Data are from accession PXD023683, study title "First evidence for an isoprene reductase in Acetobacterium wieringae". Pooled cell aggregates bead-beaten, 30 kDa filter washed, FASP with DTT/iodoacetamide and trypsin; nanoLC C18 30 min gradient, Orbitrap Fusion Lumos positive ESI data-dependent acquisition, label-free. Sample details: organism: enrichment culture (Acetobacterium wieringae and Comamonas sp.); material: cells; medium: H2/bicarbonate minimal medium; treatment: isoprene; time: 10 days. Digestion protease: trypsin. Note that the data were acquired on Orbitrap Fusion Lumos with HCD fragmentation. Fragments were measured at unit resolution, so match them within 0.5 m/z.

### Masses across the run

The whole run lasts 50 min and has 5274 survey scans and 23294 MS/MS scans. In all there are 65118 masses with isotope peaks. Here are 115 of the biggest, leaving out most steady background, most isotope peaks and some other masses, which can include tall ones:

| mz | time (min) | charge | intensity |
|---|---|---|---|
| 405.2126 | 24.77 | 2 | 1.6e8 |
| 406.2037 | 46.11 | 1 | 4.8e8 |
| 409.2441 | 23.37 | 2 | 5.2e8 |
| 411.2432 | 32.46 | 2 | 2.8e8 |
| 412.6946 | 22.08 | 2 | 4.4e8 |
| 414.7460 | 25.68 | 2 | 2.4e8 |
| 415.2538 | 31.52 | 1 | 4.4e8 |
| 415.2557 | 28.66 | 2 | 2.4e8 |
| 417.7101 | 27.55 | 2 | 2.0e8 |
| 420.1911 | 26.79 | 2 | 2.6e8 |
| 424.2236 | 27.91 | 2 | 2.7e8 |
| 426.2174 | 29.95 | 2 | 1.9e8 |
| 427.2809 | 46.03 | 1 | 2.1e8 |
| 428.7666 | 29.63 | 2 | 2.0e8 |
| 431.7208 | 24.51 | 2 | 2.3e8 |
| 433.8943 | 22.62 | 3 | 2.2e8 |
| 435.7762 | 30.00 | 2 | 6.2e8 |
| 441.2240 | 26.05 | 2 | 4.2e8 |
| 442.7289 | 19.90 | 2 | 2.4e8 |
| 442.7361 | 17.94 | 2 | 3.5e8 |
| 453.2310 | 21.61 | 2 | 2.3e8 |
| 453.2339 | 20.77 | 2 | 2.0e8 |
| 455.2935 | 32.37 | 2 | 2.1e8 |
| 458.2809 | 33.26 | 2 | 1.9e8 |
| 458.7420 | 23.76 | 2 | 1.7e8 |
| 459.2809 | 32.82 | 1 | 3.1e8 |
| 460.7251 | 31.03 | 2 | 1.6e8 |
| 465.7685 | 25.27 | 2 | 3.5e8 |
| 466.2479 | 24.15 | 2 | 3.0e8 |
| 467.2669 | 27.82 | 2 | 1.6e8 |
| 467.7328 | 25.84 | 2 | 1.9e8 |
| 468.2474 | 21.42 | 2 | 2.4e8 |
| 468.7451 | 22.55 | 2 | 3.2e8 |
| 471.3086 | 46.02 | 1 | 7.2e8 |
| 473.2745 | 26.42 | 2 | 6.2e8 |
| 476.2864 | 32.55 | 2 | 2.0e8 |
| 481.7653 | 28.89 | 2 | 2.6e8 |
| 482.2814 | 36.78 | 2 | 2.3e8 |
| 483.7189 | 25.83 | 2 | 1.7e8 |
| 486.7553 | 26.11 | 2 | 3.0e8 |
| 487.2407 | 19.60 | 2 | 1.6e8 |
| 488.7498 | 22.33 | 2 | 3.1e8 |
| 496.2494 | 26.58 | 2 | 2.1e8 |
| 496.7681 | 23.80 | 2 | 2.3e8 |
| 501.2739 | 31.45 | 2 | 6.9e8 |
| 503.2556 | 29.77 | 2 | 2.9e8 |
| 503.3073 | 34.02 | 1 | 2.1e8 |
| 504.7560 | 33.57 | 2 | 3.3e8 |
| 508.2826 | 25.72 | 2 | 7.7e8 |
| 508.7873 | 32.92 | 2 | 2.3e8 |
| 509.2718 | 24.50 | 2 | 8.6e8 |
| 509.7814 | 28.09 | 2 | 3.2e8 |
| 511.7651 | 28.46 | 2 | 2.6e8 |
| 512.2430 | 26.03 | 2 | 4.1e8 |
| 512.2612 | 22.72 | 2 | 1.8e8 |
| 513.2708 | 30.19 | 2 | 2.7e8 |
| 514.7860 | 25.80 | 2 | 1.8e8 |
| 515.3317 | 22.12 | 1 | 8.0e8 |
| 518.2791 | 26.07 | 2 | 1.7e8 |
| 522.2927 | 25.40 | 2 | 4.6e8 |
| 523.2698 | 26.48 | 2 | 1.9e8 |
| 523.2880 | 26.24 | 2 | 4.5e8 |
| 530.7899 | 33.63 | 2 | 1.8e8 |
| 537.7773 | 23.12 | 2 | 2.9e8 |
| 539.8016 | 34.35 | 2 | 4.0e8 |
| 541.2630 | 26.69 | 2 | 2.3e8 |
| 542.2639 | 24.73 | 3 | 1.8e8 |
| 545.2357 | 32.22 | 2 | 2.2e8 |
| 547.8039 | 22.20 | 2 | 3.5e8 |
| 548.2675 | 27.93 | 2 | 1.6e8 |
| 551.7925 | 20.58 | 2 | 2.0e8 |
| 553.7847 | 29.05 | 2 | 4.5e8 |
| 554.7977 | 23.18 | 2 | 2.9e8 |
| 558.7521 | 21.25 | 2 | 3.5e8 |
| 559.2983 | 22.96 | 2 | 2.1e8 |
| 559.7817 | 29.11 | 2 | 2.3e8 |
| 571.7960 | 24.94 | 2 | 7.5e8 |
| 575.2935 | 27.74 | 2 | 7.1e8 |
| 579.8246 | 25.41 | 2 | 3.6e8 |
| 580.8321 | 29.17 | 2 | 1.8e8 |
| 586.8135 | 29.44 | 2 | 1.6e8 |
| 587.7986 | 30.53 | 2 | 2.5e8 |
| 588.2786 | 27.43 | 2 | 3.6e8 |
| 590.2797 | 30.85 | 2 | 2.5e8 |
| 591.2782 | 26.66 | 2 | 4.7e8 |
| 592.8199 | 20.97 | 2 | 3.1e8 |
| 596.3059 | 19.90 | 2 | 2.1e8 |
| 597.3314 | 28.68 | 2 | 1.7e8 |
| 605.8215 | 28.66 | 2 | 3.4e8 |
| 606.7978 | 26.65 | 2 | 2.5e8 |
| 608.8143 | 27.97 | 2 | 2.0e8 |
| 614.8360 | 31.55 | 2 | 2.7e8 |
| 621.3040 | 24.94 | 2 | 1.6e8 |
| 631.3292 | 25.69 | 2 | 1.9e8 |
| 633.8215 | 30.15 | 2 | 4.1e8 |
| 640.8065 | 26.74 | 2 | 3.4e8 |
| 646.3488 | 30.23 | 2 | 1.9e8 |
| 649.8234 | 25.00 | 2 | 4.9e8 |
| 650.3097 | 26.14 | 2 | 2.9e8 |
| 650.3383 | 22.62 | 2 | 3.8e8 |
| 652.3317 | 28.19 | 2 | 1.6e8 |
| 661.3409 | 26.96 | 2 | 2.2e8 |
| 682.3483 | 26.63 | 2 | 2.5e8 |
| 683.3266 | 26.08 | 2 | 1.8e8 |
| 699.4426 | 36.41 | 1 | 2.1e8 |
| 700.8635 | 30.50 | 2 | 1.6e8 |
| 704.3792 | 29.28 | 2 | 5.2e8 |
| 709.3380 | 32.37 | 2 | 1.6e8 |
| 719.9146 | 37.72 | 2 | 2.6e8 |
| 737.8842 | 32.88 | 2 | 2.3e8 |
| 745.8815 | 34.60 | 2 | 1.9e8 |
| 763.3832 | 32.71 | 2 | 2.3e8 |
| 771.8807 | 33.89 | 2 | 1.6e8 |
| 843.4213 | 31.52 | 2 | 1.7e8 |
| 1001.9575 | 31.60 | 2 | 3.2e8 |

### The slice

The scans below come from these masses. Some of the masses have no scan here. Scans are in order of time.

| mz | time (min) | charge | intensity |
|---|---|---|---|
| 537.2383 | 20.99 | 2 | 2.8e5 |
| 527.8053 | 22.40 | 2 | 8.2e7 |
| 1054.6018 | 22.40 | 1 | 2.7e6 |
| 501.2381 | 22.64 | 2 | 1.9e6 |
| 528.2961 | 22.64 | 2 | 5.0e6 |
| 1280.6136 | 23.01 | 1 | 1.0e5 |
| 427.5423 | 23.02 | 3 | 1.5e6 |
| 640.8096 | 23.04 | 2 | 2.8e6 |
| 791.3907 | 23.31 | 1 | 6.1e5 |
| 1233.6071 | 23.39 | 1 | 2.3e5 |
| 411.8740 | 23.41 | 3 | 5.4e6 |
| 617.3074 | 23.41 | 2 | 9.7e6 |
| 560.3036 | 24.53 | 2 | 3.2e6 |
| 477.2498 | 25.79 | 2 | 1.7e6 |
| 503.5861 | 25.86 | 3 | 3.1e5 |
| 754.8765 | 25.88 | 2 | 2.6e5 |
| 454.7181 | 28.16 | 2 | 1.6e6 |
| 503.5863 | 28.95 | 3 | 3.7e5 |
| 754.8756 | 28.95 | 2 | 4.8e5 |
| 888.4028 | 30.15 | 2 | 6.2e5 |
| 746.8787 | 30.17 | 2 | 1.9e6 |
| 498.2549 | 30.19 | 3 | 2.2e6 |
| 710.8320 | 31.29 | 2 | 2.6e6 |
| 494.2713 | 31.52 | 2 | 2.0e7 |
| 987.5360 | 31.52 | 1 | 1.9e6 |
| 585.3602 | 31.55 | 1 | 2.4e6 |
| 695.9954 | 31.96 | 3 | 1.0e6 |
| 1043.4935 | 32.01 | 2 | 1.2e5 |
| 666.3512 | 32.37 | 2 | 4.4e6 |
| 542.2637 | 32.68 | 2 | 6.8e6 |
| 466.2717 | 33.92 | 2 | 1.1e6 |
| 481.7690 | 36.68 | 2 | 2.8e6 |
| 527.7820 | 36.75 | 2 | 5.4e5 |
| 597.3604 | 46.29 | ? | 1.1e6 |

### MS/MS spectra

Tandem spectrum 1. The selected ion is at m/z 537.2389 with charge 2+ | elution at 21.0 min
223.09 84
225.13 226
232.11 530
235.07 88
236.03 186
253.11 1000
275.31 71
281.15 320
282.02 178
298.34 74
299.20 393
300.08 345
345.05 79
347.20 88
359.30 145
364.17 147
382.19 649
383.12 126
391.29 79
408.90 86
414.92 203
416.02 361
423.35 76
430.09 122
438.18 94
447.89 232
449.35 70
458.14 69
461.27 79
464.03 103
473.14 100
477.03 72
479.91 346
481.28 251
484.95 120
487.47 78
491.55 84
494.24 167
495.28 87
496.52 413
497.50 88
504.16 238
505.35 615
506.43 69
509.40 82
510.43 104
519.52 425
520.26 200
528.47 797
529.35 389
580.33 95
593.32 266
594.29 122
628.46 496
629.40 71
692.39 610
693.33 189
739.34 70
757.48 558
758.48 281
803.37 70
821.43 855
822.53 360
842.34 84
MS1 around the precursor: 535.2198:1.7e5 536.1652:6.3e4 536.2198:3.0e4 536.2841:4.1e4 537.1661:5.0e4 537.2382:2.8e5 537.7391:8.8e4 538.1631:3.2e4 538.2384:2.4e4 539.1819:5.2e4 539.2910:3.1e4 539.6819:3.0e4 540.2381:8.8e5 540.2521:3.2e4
Matched peaks: y2 +GR at 232.11, y3 +D at 347.20, y4 +M(+15.99) at 494.24, y5 +V at 593.32, y6 +V at 692.39, y7 +E at 821.43, y8²⁺ +H at 479.91, b2 +DH at 253.11, b3 +E at 382.19, b4 +V at 481.28, b5 +V at 580.33, b7 +M(+15.99)D at 842.34, y7-H2O at 803.37, b2-H2O at 235.07, b3-H2O at 364.17, a2 at 225.13, p-H2O²⁺ at 528.47, b3+i at 383.12, y5+i at 594.29, y6+i at 693.33, y7+i at 822.53
Best hit: DHEVVM(+15.99)DGR
Confidence: confident, 99%

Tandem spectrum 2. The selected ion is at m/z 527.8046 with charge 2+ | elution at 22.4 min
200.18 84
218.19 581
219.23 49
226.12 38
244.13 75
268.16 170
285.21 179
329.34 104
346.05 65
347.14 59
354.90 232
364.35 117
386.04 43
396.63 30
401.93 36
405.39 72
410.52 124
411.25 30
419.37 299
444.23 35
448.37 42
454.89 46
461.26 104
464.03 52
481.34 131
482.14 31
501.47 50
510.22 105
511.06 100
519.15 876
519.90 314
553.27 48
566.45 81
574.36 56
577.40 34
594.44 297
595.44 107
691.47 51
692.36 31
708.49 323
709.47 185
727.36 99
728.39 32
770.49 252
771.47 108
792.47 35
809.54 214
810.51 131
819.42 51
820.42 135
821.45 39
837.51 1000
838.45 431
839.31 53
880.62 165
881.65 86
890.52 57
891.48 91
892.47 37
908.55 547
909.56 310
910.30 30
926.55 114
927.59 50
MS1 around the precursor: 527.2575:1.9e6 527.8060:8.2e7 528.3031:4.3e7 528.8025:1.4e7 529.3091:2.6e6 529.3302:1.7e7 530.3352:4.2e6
Matched peaks: y2 +AK at 218.19, y4 +NE at 461.26, y5 +I at 574.36, y7 +PV at 770.49, y8 +R at 926.55, b2 +QR at 285.21, b4 +PV at 481.34, b5 +I at 594.44, b6 +N at 708.49, b6²⁺ at 354.90, b7 +E at 837.51, b7²⁺ at 419.37, b8 +A at 908.55, y2-H2O at 200.18, y4-NH3 at 444.23, b2-NH3 at 268.16, b3-H2O at 364.35, b5-NH3 at 577.40, b6-NH3 at 691.47, b7-H2O at 819.42, b7-NH3 at 820.42, b8-H2O at 890.52, b8-NH3 at 891.48, a5 at 566.45, a7 at 809.54, p-H2O²⁺ at 519.15, b4+i at 482.14, b5+i at 595.44, b6+i at 709.47, y7+i at 771.47, b7-NH3+i at 821.45, b7+i at 838.45, b8-NH3+i at 892.47, b8+i at 909.56, y8+i at 927.59
Best hit: QRPVINEAK
Confidence: confident, 99%

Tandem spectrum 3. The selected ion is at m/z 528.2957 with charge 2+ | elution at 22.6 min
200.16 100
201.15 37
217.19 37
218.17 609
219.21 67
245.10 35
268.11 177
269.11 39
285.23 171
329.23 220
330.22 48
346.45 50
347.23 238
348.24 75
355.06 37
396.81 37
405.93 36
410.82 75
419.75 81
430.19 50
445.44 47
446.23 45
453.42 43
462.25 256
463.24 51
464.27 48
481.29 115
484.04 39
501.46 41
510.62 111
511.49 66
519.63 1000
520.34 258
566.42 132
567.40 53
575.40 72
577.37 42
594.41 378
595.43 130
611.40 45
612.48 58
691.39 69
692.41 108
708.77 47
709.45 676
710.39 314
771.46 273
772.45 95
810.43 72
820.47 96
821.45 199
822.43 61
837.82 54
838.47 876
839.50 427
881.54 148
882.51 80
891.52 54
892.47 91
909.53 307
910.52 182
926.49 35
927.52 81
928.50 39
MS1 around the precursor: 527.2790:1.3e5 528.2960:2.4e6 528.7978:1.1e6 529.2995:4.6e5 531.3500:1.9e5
Against scan 2, this peptide measures about 0.98 Da heavier. Recurring here: scan 2's b2, b4, b5, b7²⁺ and y2.
Matched peaks: y2 +AK at 218.17, y3 +E at 347.23, y4 +N(+0.98) at 462.25, y5 +I at 575.40, y7 +PV at 771.46, y8 +R at 927.52, b2 +QR at 285.23, b4 +PV at 481.29, b5 +I at 594.41, b6 +N(+0.98) at 709.45, b7 +E at 838.47, b7²⁺ at 419.75, b8 +A at 909.53, y2-H2O at 200.16, y3-H2O at 329.23, b2-NH3 at 268.11, b5-NH3 at 577.37, b6-H2O at 691.39, b6-NH3 at 692.41, b7-H2O at 820.47, b7-NH3 at 821.45, b8-H2O at 891.52, b8-NH3 at 892.47, a5 at 566.42, a7 at 810.43, a8 at 881.54, p-H2O²⁺ at 519.63, b5+i at 595.43, b6+i at 710.39, y7+i at 772.45, b7-NH3+i at 822.43, b7+i at 839.50, y8+i at 928.50
Best hit: QRPVIN(+0.98)EAK
Confidence: confident, 99%

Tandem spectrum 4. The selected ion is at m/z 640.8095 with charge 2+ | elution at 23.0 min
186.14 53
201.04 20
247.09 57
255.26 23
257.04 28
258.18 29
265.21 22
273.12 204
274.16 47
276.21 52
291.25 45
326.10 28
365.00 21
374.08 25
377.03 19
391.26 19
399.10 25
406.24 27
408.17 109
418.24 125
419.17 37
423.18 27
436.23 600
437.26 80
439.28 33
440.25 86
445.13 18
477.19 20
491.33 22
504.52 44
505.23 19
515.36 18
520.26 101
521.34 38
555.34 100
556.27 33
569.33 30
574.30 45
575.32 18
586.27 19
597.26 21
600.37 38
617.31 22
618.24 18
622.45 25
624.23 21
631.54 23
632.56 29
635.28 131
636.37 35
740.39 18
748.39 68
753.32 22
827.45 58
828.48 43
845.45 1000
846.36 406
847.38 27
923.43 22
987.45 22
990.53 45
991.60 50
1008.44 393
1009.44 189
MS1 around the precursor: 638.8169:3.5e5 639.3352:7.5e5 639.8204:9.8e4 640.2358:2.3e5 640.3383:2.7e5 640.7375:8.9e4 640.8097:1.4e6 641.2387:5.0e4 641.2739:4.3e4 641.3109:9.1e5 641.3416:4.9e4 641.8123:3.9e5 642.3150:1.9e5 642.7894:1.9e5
Matched peaks: y3 +GSK at 291.25, y4 +D at 406.24, y5 +N at 520.26, y6 +D at 635.28, y7 +I at 748.39, y8 +P at 845.45, y8²⁺ at 423.18, y9 +Y at 1008.44, b3 +SGK at 273.12, b4 +Y at 436.23, y6-H2O at 617.31, y8-H2O at 827.45, b3-H2O at 255.26, b4-H2O at 418.24, b5-H2O at 515.36, a4 at 408.17, b4+i at 437.26, y5+i at 521.34, y6+i at 636.37, y8+i at 846.36, y9+i at 1009.44
Best hit: SGKYPIDNDGSK
Confidence: confident, 99%

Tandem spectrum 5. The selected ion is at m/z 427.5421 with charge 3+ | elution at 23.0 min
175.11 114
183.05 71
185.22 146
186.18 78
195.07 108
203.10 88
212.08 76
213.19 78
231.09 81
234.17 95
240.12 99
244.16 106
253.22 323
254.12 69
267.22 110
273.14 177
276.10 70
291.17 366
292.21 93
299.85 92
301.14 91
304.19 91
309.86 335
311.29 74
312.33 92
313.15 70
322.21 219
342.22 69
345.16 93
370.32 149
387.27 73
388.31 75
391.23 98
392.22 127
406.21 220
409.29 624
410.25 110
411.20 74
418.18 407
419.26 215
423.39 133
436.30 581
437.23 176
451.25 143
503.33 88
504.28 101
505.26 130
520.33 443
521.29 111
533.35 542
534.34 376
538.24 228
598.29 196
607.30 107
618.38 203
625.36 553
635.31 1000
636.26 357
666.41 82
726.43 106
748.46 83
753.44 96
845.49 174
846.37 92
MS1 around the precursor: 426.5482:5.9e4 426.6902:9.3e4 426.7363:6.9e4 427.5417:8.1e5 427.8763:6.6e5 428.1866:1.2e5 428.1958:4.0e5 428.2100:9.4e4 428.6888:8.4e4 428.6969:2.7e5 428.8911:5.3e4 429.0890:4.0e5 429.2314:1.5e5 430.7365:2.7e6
Same neutral mass as scan 4, at another charge and at about the same time. Shared peaks include scan 4's b4, y3, y4, y5, y6, y7, y8 and y8²⁺.
Matched peaks: y2 +SK at 234.17, y3 +G at 291.17, y4 +D at 406.21, y5 +N at 520.33, y6 +D at 635.31, y7 +I at 748.46, y8 +P at 845.49, y8²⁺ at 423.39, b4 at 436.30, b5 +P at 533.35, b5²⁺ at 267.22, y4-H2O at 388.31, b3 or y3-H2O at 273.14, b4+i at 437.23, y5+i at 521.29, y6+i at 636.26, y8+i at 846.37
Best hit: SGKYPIDNDGSK
Confidence: confident, 99%

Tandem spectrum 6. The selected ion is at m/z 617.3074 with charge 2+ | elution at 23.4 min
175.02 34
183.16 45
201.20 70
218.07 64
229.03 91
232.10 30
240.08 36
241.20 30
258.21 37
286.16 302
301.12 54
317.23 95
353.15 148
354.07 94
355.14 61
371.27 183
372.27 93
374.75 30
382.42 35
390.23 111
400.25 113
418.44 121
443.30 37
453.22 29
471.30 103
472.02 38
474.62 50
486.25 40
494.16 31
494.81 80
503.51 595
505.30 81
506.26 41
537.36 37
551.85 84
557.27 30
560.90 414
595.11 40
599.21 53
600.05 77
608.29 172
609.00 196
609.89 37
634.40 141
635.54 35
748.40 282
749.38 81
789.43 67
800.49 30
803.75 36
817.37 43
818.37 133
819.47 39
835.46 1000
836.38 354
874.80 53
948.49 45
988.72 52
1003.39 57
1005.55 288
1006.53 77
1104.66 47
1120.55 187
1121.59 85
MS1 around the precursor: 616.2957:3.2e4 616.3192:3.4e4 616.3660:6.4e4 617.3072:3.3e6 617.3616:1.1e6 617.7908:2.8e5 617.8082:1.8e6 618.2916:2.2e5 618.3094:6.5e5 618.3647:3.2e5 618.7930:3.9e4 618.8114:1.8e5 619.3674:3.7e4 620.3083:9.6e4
Matched peaks: y1 +R at 175.02, y3 +SK at 390.23, y4 +D at 505.30, y5 +E at 634.40, y6 +N at 748.40, y6²⁺ at 374.75, y7 +S at 835.46, y7²⁺ at 418.44, y8 +L at 948.49, y9 +G at 1005.55, y9²⁺ at 503.51, y10 +D at 1120.55, y10²⁺ at 560.90, b2 +LD at 229.03, b3 +G at 286.16, b5 +LS at 486.25, y7-H2O at 817.37, y7-NH3 at 818.37, y10-H2O²⁺ at 551.85, a2 at 201.20, a3 at 258.21, a4 at 371.27, p-H2O²⁺ at 608.29, y5+i at 635.54, y6+i at 749.38, y7-NH3+i at 819.47, y7+i at 836.38, y9+i at 1006.53, y10+i at 1121.59
Best hit: LDGLSNEDSKR
Confidence: confident, 99%

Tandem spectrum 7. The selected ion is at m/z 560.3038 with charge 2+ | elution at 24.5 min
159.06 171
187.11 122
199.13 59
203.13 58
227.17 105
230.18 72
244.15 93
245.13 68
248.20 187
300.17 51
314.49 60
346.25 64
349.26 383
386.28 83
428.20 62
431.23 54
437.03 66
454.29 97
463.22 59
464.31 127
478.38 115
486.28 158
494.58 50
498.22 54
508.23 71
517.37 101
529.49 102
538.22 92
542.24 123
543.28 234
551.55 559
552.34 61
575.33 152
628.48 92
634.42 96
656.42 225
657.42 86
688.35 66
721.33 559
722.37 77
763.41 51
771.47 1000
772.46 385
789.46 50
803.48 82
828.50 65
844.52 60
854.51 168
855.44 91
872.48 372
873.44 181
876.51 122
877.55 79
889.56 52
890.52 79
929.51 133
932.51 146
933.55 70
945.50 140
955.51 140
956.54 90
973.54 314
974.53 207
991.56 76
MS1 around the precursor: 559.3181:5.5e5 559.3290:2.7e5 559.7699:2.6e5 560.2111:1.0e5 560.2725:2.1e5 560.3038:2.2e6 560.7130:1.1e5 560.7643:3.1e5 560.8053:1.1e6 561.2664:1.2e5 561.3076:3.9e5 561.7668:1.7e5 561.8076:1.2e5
Matched peaks: y2 +TK at 248.20, y3 +T at 349.26, y4 +D at 464.31, y6 +GI at 634.42, y7 +E at 763.41, y8 +I at 876.51, b2 +SR at 244.15, b4 +IE at 486.28, b5 +G at 543.28, b6 +I at 656.42, b7 +D at 771.47, b7²⁺ at 386.28, b8 +T at 872.48, b9 +T at 973.54, y2-H2O at 230.18, b2-NH3 at 227.17, b8-H2O at 854.51, b9-H2O at 955.51, a8 at 844.52, a9 at 945.50, p-H2O²⁺ at 551.55, b6+i at 657.42, b7+i at 772.46, b8+i at 873.44, y8+i at 877.55, b9+i at 974.53
Best hit: SRIEGIDTTK
Confidence: confident, 99%

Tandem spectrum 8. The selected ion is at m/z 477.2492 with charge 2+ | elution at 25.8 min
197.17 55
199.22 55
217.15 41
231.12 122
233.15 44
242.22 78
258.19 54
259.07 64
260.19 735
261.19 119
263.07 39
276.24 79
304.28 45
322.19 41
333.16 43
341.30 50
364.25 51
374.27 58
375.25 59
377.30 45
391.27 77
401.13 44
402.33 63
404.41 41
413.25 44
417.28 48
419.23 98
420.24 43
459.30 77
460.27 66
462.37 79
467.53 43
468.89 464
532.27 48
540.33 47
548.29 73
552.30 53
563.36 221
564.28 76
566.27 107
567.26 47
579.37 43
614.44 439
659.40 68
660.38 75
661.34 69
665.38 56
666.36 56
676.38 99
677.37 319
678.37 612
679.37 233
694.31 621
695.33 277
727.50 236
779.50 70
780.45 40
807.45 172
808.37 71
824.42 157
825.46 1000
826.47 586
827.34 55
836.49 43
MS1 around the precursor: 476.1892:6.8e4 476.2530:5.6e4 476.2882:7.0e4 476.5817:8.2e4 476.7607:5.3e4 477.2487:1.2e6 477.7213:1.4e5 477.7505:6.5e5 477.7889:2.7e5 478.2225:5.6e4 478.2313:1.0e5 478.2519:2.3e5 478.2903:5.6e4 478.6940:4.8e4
Matched peaks: y2 +LK at 260.19, y3 +D at 375.25, y4 +S at 462.37, y5 +T at 563.36, y6 +D at 678.37, y7 +F at 825.46, b2 +KF at 276.24, b3 +D at 391.27, b5 +TS at 579.37, b6 +D at 694.31, b7 +L at 807.45, y2-H2O at 242.22, y6-H2O at 660.38, b2-H2O at 258.19, b3-NH3 at 374.27, b6-H2O at 676.38, b6-NH3 at 677.37, a6 at 666.36, a7 at 779.50, y5+i at 564.28, y6+i at 679.37, b6+i at 695.33, y7+i at 826.47
Best hit: KFDTSDLK
Confidence: confident, 98%

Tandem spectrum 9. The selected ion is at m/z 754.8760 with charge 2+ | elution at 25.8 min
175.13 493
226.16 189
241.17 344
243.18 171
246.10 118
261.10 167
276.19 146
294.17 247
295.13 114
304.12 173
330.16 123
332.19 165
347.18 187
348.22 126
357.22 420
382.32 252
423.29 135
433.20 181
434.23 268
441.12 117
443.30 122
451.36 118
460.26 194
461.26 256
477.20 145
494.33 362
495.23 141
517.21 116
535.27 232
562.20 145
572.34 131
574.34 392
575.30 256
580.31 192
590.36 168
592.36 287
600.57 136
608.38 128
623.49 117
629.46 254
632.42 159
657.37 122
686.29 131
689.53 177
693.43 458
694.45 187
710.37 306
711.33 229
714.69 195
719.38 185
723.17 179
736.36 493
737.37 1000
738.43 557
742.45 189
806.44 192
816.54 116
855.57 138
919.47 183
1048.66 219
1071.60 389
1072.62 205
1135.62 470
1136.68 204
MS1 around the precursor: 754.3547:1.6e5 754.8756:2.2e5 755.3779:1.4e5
Matched peaks: y2 +EK at 276.19, y4 +M(+15.99)A at 494.33, y6 +AQ at 693.43, y7 +I at 806.44, y8 +L at 919.47, y9 +E at 1048.66, y10 +S at 1135.62, y11²⁺ +K at 632.42, y12²⁺ +N at 689.53, b2 +MN at 246.10, b4 +KS at 461.26, b5 +E at 590.36, b7 +LI at 816.54, b3-NH3 at 357.22, b4-H2O at 443.30, b5-H2O at 572.34, y3 or y6²⁺ at 347.18, y4+i at 495.23, y6+i at 694.45, y10+i at 1136.68
Best hit: MNKSELIAQM(+15.99)AEK
Confidence: confident, 99%

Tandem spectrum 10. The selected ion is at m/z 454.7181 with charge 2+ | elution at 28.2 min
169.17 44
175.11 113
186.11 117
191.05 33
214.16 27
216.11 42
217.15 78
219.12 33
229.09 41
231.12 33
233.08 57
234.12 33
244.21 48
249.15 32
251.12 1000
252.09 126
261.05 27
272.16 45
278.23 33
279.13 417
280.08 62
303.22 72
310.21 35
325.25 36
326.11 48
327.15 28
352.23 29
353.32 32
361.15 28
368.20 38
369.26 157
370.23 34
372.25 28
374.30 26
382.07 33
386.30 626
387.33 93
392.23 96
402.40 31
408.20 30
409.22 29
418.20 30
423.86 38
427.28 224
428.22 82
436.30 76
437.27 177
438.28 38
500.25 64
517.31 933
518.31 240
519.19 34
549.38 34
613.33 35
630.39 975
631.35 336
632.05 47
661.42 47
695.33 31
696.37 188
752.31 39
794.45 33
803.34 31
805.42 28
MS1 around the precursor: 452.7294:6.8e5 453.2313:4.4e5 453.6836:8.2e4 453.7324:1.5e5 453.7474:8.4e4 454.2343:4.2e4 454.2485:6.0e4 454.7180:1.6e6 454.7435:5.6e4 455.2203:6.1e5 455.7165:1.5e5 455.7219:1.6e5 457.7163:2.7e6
Matched peaks: y1 +R at 175.11, y3 +PN at 386.30, y4 +M at 517.31, y5 +I at 630.39, b2 +DY at 279.13, b3 +I at 392.23, y2-NH3 at 272.16, y3-H2O at 368.20, y3-NH3 at 369.26, y4-NH3 at 500.25, y5-NH3 at 613.33, b2-H2O at 261.05, b3-H2O at 374.30, a2 at 251.12, y3-NH3+i at 370.23, y3+i at 387.33, y4+i at 518.31, y5+i at 631.35
Best hit: DYIMPNR
Confidence: leaning, 65%
Competing matches: something else [doubtful, 35%]

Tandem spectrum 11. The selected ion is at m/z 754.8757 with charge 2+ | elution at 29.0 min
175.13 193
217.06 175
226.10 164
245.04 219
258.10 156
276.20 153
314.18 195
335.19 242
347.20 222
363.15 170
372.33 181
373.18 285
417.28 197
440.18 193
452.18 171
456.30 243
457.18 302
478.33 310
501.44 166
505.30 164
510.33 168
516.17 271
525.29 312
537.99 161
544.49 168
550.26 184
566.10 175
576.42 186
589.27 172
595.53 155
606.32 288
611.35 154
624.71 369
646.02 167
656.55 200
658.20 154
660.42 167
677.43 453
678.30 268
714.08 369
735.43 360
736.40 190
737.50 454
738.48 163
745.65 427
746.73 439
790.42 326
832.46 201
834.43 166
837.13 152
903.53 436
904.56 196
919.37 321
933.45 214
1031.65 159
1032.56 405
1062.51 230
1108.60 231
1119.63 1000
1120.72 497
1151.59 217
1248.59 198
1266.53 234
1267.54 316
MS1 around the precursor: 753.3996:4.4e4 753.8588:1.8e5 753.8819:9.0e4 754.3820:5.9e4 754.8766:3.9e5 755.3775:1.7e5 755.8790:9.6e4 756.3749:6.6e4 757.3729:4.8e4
Matched peaks: y2 +EK at 276.20, y3 +A at 347.20, y4 +M at 478.33, y6 +AQ at 677.43, y7 +I at 790.42, y8 +L at 903.53, y9 +E at 1032.56, y10 +S at 1119.63, y11²⁺ +K at 624.71, b7 at 832.46, b9 +AQ at 1031.65, b2-NH3 at 245.04, b3-NH3 at 373.18, b5-NH3 or y5-NH3 at 589.27, b5 or y5 at 606.32, p-H2O²⁺ at 745.65, p-NH3²⁺ at 746.73, y8+i at 904.56, y10+i at 1120.72
Best hit: M(+15.99)NKSELIAQMAEK
Confidence: confident, 99%

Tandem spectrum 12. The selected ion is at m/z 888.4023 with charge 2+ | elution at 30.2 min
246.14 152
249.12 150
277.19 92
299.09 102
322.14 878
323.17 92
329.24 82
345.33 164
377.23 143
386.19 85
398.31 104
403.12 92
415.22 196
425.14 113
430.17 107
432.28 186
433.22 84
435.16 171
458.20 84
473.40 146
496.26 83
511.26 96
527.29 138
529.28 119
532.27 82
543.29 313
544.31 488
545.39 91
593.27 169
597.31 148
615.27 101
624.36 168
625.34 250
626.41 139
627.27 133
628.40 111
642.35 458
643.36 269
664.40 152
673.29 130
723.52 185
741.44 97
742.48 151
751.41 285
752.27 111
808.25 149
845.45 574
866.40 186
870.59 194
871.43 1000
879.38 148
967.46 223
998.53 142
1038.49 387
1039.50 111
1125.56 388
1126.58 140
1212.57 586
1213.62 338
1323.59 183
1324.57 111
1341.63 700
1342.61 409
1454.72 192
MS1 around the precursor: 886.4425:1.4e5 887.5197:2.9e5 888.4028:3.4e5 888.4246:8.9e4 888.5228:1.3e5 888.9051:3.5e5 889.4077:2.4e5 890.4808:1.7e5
Matched peaks: y2 +VK at 246.14, y3 +M at 377.23, y5 +SE at 593.27, y6 +A at 664.40, y7 +S at 751.41, y8 +D at 866.40, y9 +T at 967.46, y10 +A at 1038.49, y11 +S at 1125.56, y12 +S at 1212.57, y13 +E at 1341.63, y14 +I at 1454.72, b3 +TGY at 322.14, b4 +I at 435.16, y13-H2O at 1323.59, p-H2O²⁺ at 879.38, y7+i at 752.27, y10+i at 1039.50, y11+i at 1126.58, y12+i at 1213.62, y13+i at 1342.61
Best hit: TGYIESSATDSASEMVK
Confidence: confident, 99%

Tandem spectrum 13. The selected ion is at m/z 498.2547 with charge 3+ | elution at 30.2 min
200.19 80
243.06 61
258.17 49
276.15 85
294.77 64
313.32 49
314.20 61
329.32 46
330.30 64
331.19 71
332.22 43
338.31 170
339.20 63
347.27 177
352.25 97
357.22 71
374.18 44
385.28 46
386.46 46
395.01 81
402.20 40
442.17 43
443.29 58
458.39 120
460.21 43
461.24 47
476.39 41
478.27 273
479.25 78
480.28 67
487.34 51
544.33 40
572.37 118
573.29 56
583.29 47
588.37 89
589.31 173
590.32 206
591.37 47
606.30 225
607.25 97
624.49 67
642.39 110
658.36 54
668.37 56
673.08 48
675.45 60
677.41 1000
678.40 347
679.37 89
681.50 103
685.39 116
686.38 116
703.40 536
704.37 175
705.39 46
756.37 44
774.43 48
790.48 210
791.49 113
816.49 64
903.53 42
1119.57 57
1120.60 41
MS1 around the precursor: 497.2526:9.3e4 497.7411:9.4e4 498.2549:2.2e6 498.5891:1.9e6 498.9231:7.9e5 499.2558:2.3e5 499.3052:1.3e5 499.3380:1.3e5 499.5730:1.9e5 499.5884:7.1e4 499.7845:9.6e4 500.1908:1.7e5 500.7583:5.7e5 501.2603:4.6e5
Against scan 11, the neutral mass is about 15.99 Da lighter. The peaks in common include scan 11's y2, y3, y4, y6, y7, y8, y10 and y11²⁺. Moved by the same mass: that scan's b7 to 816.49.
Matched peaks: y2 +EK at 276.15, y3 +A at 347.27, y4 +M at 478.27, y5 +Q at 606.30, y6 +A at 677.41, y7 +I at 790.48, y8 +L at 903.53, y10 +SE at 1119.57, y11²⁺ +K at 624.49, y12²⁺ +N at 681.50, b3 +MNK at 374.18, b5 +SE at 590.32, b6 +L at 703.40, b6²⁺ at 352.25, b7 +I at 816.49, y2-H2O at 258.17, y3-H2O at 329.32, y4-H2O at 460.21, y5-H2O at 588.37, y5-NH3 at 589.31, b3-NH3 at 357.22, b5-H2O at 572.37, b6-H2O at 685.39, b6-NH3 at 686.38, y4+i at 479.25, b5+i at 591.37, y5+i at 607.25, y6+i at 678.40, b6+i at 704.37, y7+i at 791.49, y10+i at 1120.60
Best hit: MNKSELIAQMAEK
Confidence: confident, 99%

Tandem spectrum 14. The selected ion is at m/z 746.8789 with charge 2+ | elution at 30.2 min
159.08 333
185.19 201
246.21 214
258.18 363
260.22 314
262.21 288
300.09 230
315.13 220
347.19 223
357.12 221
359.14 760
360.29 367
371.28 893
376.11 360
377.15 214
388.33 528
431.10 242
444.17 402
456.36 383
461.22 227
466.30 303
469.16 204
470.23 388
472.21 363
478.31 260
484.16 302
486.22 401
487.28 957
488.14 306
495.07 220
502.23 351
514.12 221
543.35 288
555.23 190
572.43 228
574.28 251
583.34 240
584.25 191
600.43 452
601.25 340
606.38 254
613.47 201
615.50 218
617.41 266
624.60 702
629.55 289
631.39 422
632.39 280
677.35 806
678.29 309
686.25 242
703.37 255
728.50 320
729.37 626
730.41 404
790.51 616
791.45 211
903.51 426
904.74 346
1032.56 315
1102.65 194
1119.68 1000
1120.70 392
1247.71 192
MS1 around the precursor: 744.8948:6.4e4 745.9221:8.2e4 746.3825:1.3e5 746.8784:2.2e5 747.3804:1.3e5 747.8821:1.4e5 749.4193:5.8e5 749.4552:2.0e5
Same neutral mass as scan 13, at another charge and at about the same time. Shared peaks include that scan's y3, y4, y5, y6, y7, y8, y10 and y11²⁺.
Matched peaks: y3 +AEK at 347.19, y4 +M at 478.31, y5 +Q at 606.38, y6 +A at 677.35, y7 +I at 790.51, y8 +L at 903.51, y9 +E at 1032.56, y10 +S at 1119.68, y11 +K at 1247.71, y11²⁺ at 624.60, b2 +MN at 246.21, b4 +KS at 461.22, b6 +EL at 703.37, y10-NH3 at 1102.65, y11-H2O²⁺ at 615.50, b3-NH3 at 357.12, b5-H2O at 572.43, b6-NH3 at 686.25, b4-NH3 or b8²⁺ at 444.17, y6+i at 678.29, y7+i at 791.45, y10+i at 1120.70
Best hit: MNKSELIAQMAEK
Confidence: confident, 99%

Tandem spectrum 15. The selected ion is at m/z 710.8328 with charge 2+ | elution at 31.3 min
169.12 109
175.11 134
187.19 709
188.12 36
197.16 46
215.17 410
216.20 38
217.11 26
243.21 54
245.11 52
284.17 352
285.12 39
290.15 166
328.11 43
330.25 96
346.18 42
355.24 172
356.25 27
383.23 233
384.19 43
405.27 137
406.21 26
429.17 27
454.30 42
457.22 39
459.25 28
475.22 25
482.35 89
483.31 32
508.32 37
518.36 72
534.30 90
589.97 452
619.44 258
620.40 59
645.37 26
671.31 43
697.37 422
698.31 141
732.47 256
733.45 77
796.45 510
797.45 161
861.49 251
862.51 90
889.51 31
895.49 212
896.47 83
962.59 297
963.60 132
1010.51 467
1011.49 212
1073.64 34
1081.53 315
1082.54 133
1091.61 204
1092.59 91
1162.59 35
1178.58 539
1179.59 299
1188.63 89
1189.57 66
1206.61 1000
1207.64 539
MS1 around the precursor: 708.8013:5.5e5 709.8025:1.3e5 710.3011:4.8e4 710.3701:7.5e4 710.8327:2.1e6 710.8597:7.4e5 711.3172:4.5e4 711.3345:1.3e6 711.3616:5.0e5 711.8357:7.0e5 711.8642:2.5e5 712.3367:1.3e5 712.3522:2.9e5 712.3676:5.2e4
Matched peaks: y1 +R at 175.11, y2 +D at 290.15, y3 +D at 405.27, y4 +E at 534.30, y5 +Y at 697.37, y6 +V at 796.45, y7 +V at 895.49, y8 +D at 1010.51, y9 +A at 1081.53, y10 +P at 1178.58, y10²⁺ at 589.97, b2 +EI at 243.21, b5-H2O at 508.32, a2 at 215.17, a4 at 383.23, y3+i at 406.21, y5+i at 698.31, y6+i at 797.45, y7+i at 896.47, y8+i at 1011.49, y9+i at 1082.54, y10+i at 1179.59
Best hit: EIPADVVYEDDR
Confidence: confident, 98%

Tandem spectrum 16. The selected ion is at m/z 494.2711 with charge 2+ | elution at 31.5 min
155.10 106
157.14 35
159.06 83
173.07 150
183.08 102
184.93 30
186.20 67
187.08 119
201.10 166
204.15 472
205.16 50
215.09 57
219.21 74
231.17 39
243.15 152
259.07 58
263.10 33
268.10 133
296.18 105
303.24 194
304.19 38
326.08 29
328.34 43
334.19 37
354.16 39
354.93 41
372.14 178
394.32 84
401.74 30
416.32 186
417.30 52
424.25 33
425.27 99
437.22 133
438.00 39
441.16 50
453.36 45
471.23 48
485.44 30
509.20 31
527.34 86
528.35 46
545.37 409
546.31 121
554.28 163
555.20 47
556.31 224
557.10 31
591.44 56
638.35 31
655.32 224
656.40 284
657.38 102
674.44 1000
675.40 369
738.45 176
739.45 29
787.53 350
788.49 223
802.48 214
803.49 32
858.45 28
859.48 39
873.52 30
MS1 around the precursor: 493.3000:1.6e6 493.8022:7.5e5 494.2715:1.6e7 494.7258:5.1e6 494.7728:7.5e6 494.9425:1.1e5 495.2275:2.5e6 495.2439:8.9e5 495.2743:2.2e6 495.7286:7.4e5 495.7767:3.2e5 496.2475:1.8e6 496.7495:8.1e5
Matched peaks: y2 +GK at 204.15, y3 +V at 303.24, y4 +L at 416.32, y5 +E at 545.37, y6 +E at 674.44, y7 +I at 787.53, y7²⁺ at 394.32, y8 +A at 858.45, b2 +EA at 201.10, y2-H2O at 186.20, y2-NH3 at 187.08, y5-H2O at 527.34, y6-H2O at 656.40, b2-H2O at 183.08, b3-H2O at 296.18, b4-H2O at 425.27, b5-H2O at 554.28, a2 at 173.07, p-H2O²⁺ at 485.44, y4+i at 417.30, y5+i at 546.31, b5-H2O+i at 555.20, y6+i at 675.40, y7+i at 788.49
Best hit: EAIEELVGK
Confidence: confident, 99%

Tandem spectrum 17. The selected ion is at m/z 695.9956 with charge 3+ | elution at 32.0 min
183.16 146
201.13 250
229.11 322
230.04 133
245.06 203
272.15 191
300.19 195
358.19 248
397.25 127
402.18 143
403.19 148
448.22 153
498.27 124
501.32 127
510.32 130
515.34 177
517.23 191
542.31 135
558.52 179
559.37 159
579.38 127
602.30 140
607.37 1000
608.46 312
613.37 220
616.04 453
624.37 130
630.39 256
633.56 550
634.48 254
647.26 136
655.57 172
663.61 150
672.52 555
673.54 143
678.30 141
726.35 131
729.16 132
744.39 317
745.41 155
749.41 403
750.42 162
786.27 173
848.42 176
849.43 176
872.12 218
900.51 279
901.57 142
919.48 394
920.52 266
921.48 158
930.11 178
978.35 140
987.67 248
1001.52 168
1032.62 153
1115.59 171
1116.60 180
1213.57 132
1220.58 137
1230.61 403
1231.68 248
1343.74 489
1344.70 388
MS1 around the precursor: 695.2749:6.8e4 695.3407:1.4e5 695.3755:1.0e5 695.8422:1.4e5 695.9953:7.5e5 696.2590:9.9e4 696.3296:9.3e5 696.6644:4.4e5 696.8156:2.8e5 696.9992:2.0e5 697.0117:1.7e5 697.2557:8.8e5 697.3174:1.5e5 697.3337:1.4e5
Matched peaks: y4 at 510.32, y5 +P at 607.37, y6 +H at 744.39, y8 +GV at 900.51, y9 +T at 1001.52, y9²⁺ at 501.32, y10 +N at 1115.59, y10²⁺ at 558.52, y11 +D at 1230.61, y11²⁺ at 616.04, y12 +L at 1343.74, y12²⁺ at 672.52, y13²⁺ +I at 729.16, y14²⁺ +N at 786.27, y16²⁺ +GD at 872.12, b2 +ID at 229.11, b6 at 630.39, y11-NH3 at 1213.57, b5-H2O at 498.27, a2 at 201.13, a6 at 602.30, b7-NH3 or y6-H2O at 726.35, y5+i at 608.46, y6+i at 745.41, y8+i at 901.57, y11+i at 1231.68, y12+i at 1344.70
Best hit: IDDGDNILDNTGVHPEAYK
Confidence: confident, 99%

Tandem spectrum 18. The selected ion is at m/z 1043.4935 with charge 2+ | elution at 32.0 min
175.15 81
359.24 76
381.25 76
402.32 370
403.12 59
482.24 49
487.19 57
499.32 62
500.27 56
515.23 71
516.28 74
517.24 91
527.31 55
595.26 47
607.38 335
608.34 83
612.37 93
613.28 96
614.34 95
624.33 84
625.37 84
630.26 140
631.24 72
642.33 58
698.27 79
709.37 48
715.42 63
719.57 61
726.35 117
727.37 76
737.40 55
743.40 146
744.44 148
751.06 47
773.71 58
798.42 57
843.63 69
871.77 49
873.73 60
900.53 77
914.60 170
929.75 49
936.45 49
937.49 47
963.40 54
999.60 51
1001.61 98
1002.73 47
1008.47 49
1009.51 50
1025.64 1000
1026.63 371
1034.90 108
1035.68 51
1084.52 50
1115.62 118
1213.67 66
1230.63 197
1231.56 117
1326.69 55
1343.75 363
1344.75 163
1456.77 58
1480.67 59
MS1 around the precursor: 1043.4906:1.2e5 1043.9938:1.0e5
Same neutral mass as scan 17, at another charge and at about the same time. Shared peaks include scan 17's b6, y5, y6, y8, y9, y10, y11 and y12.
Matched peaks: y3 +AYK at 381.25, y5 +PE at 607.38, y6 +H at 744.44, y8 +GV at 900.53, y9 +T at 1001.61, y10 +N at 1115.62, y11 +D at 1230.63, y12 +L at 1343.75, y13 +I at 1456.77, b5 at 516.28, b6 +N at 630.26, b7 +I at 743.40, y11-NH3 at 1213.67, y12-NH3 at 1326.69, b6-H2O at 612.37, b6-NH3 at 613.28, b7-NH3 at 726.35, a7 at 715.42, y5+i at 608.34, b6+i at 631.24, y9+i at 1002.73, y11+i at 1231.56, y12+i at 1344.75
Best hit: IDDGDNILDNTGVHPEAYK
Confidence: confident, 99%

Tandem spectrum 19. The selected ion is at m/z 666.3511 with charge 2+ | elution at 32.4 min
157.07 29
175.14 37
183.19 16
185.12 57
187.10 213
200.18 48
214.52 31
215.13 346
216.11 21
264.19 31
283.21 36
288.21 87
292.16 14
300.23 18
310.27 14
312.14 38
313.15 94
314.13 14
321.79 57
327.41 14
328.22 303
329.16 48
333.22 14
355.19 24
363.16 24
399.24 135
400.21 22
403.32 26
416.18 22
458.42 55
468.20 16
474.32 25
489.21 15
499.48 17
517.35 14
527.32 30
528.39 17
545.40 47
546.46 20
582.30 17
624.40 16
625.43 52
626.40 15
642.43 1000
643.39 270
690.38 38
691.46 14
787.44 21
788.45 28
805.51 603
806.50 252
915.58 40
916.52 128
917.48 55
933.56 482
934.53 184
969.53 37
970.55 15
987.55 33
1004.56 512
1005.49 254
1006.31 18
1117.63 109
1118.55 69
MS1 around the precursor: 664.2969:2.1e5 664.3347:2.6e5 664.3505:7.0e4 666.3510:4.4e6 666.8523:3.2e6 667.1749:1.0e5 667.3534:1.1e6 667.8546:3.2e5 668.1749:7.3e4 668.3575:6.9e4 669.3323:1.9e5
Matched peaks: y1 +R at 175.14, y2 +I at 288.21, y4 +GE at 474.32, y5 +A at 545.40, y6 +P at 642.43, y6²⁺ at 321.79, y7 +Y at 805.51, y7²⁺ at 403.32, y8 +Q at 933.56, y9 +A at 1004.56, y10 +L at 1117.63, b2 +DV at 215.13, b3 +L at 328.22, b4 +A at 399.24, b6 +QY at 690.38, y1-H2O at 157.07, y6-H2O at 624.40, y6-NH3 at 625.43, y7-NH3 at 788.45, y8-NH3 at 916.52, y9-NH3 at 987.55, a2 at 187.10, a3 at 300.23, y6-H2O²⁺ or y6-NH3²⁺ at 313.15, y5+i at 546.46, y6-NH3+i at 626.40, y6+i at 643.39, b6+i at 691.46, y7+i at 806.50, y8-NH3+i at 917.48, y8+i at 934.53, y9+i at 1005.49, y10+i at 1118.55
Best hit: DVLAQYPAGEIR
Confidence: confident, 99%

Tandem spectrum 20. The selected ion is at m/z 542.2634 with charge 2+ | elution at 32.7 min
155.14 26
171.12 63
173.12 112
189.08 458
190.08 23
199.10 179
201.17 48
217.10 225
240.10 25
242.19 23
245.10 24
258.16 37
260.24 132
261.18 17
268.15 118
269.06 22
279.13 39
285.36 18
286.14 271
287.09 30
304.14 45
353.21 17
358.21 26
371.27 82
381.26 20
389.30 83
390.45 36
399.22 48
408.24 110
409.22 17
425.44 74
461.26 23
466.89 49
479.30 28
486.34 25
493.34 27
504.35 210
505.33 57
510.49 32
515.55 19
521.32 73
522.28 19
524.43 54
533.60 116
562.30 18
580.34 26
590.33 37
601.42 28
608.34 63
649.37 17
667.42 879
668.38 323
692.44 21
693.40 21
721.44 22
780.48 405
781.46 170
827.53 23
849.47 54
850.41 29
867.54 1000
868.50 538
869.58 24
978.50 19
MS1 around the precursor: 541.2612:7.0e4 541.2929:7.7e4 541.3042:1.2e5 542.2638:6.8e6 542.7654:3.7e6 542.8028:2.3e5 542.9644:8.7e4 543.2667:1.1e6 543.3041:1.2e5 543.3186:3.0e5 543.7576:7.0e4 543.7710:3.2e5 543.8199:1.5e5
Matched peaks: y2 +LK at 260.24, y3 +E at 389.30, y4 +D at 504.35, y5 +Y at 667.42, y6 +L at 780.48, y7 +S at 867.54, b2 +DT at 217.10, b3 +S at 304.14, b5 +LY at 580.34, y2-H2O at 242.19, y3-H2O at 371.27, y4-H2O at 486.34, y5-H2O at 649.37, y7-H2O at 849.47, b2-H2O at 199.10, b3-H2O at 286.14, b4-H2O at 399.22, b5-H2O at 562.30, a2 at 189.08, p-H2O²⁺ at 533.60, y4+i at 505.33, y5+i at 668.38, y6+i at 781.46, y7+i at 868.50
Best hit: DTSLYDELK
Confidence: confident, 99%

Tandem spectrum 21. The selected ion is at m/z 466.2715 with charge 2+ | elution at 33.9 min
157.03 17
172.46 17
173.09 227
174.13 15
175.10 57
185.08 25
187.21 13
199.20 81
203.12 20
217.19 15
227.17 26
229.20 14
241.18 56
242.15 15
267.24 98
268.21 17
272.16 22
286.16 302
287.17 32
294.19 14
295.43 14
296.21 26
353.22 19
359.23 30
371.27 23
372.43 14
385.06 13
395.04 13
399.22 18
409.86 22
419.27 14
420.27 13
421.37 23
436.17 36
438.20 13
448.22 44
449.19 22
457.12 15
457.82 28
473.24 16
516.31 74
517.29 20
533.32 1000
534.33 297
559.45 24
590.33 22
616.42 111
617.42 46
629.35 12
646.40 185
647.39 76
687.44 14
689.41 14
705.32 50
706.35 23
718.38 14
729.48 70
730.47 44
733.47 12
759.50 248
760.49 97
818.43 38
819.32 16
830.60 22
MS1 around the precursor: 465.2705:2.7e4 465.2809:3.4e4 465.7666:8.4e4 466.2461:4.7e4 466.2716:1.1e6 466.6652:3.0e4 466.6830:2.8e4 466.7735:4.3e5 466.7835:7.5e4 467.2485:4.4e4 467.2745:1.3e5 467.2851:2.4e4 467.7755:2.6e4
Matched peaks: y1 +R at 175.10, y3 +FN at 436.17, y4 +P at 533.32, y4²⁺ at 267.24, y5 +I at 646.40, y6 +L at 759.50, y7 +A at 830.60, b2 +TA at 173.09, b3 +L at 286.16, y2-NH3 at 272.16, y4-NH3 at 516.31, a4 at 371.27, a7 at 729.48, y4-NH3+i at 517.29, y4+i at 534.33, y5+i at 647.39, y6+i at 760.49
Best hit: TALIPFNR
Confidence: confident, 99%

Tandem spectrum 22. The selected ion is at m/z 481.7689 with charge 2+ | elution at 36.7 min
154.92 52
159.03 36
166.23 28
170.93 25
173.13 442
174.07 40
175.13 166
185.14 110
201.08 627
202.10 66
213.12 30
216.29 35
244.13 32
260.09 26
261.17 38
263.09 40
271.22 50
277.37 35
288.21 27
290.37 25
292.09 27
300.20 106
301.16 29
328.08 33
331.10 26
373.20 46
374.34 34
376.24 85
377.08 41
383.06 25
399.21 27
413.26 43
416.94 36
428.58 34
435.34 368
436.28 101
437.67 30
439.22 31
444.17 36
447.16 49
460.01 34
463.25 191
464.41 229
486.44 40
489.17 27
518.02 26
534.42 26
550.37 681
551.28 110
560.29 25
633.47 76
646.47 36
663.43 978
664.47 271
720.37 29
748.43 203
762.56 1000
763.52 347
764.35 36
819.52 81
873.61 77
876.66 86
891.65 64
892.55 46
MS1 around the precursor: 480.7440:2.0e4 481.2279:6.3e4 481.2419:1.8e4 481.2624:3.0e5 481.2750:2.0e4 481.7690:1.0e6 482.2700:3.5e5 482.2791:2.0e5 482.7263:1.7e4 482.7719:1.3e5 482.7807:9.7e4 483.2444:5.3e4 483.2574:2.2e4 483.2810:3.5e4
Matched peaks: y1 +R at 175.13, y2 +I at 288.21, y3 +F at 435.34, y4 +D at 550.37, y5 +L at 663.43, y6 +V at 762.56, b2 +AE at 201.08, b3 +V at 300.20, b4 +L at 413.26, y2-NH3 at 271.22, y5-NH3 at 646.47, y7-H2O at 873.61, a2 at 173.13, y3+i at 436.28, y4+i at 551.28, y5+i at 664.47, y6+i at 763.52
Best hit: AEVLDFIR
Confidence: tentative, 50%
Competing matches: AEVLDFLR [tentative, 50%]
The I/L forms fit the peaks equally well.

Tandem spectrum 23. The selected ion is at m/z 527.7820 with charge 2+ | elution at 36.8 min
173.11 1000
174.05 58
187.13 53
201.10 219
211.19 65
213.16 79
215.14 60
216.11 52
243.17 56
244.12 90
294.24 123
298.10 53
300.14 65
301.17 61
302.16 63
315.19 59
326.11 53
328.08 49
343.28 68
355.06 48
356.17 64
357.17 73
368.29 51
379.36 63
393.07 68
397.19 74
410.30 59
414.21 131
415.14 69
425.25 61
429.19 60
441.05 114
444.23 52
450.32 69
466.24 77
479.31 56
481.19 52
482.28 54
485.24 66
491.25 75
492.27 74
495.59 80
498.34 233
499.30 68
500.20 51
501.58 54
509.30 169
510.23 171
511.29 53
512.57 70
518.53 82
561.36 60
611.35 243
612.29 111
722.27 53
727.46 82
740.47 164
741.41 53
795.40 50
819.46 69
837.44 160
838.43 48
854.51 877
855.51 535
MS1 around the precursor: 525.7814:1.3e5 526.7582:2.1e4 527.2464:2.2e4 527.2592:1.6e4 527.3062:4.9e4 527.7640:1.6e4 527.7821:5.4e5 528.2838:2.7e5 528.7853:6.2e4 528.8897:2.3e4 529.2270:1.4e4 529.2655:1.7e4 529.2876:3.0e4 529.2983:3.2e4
Matched peaks: y2 +FK at 294.24, y4 +GF at 498.34, y5 +L at 611.35, y6 +E at 740.47, y7 +N at 854.51, b2 +SI at 201.10, b3 +N at 315.19, b4 +E at 444.23, y7-NH3 at 837.44, b3-NH3 at 298.10, a2 at 173.11, y4+i at 499.30, y5+i at 612.29, y6+i at 741.41, y7-NH3+i at 838.43, y7+i at 855.51
Best hit: SINELGFFK
Confidence: confident, 99%

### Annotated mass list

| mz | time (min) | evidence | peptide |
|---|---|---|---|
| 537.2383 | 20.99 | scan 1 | DHEVVM(+15.99)DGR |
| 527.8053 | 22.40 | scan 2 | QRPVINEAK |
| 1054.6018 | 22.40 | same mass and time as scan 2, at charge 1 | QRPVINEAK |
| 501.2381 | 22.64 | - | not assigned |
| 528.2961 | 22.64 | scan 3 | QRPVIN(+0.98)EAK |
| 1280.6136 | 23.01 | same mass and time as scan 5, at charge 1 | SGKYPIDNDGSK |
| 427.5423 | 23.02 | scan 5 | SGKYPIDNDGSK |
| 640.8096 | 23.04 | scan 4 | SGKYPIDNDGSK |
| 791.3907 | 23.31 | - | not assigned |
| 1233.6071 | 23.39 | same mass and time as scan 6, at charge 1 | LDGLSNEDSKR |
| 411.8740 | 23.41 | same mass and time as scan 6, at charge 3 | LDGLSNEDSKR |
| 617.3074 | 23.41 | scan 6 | LDGLSNEDSKR |
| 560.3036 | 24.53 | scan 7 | SRIEGIDTTK |
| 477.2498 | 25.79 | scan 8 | KFDTSDLK |
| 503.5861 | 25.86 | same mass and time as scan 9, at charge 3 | MNKSELIAQM(+15.99)AEK |
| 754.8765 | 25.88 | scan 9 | MNKSELIAQM(+15.99)AEK |
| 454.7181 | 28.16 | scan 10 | DYIMPNR (uncertain) |
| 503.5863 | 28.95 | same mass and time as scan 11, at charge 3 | M(+15.99)NKSELIAQMAEK |
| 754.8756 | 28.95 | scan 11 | M(+15.99)NKSELIAQMAEK |
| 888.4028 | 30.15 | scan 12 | TGYIESSATDSASEMVK |
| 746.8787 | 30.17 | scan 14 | MNKSELIAQMAEK |
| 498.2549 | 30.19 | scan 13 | MNKSELIAQMAEK |
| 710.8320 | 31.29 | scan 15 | EIPADVVYEDDR |
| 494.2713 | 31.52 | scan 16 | EAIEELVGK |
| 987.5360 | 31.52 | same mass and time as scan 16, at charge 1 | EAIEELVGK |
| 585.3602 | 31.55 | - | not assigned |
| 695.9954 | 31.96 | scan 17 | IDDGDNILDNTGVHPEAYK |
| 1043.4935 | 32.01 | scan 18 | IDDGDNILDNTGVHPEAYK |
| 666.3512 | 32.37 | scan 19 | DVLAQYPAGEIR |
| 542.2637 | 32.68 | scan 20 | DTSLYDELK |
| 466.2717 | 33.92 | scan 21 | TALIPFNR |
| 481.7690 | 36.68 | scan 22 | AEVLDFIR (I or L uncertain) |
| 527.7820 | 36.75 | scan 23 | SINELGFFK |
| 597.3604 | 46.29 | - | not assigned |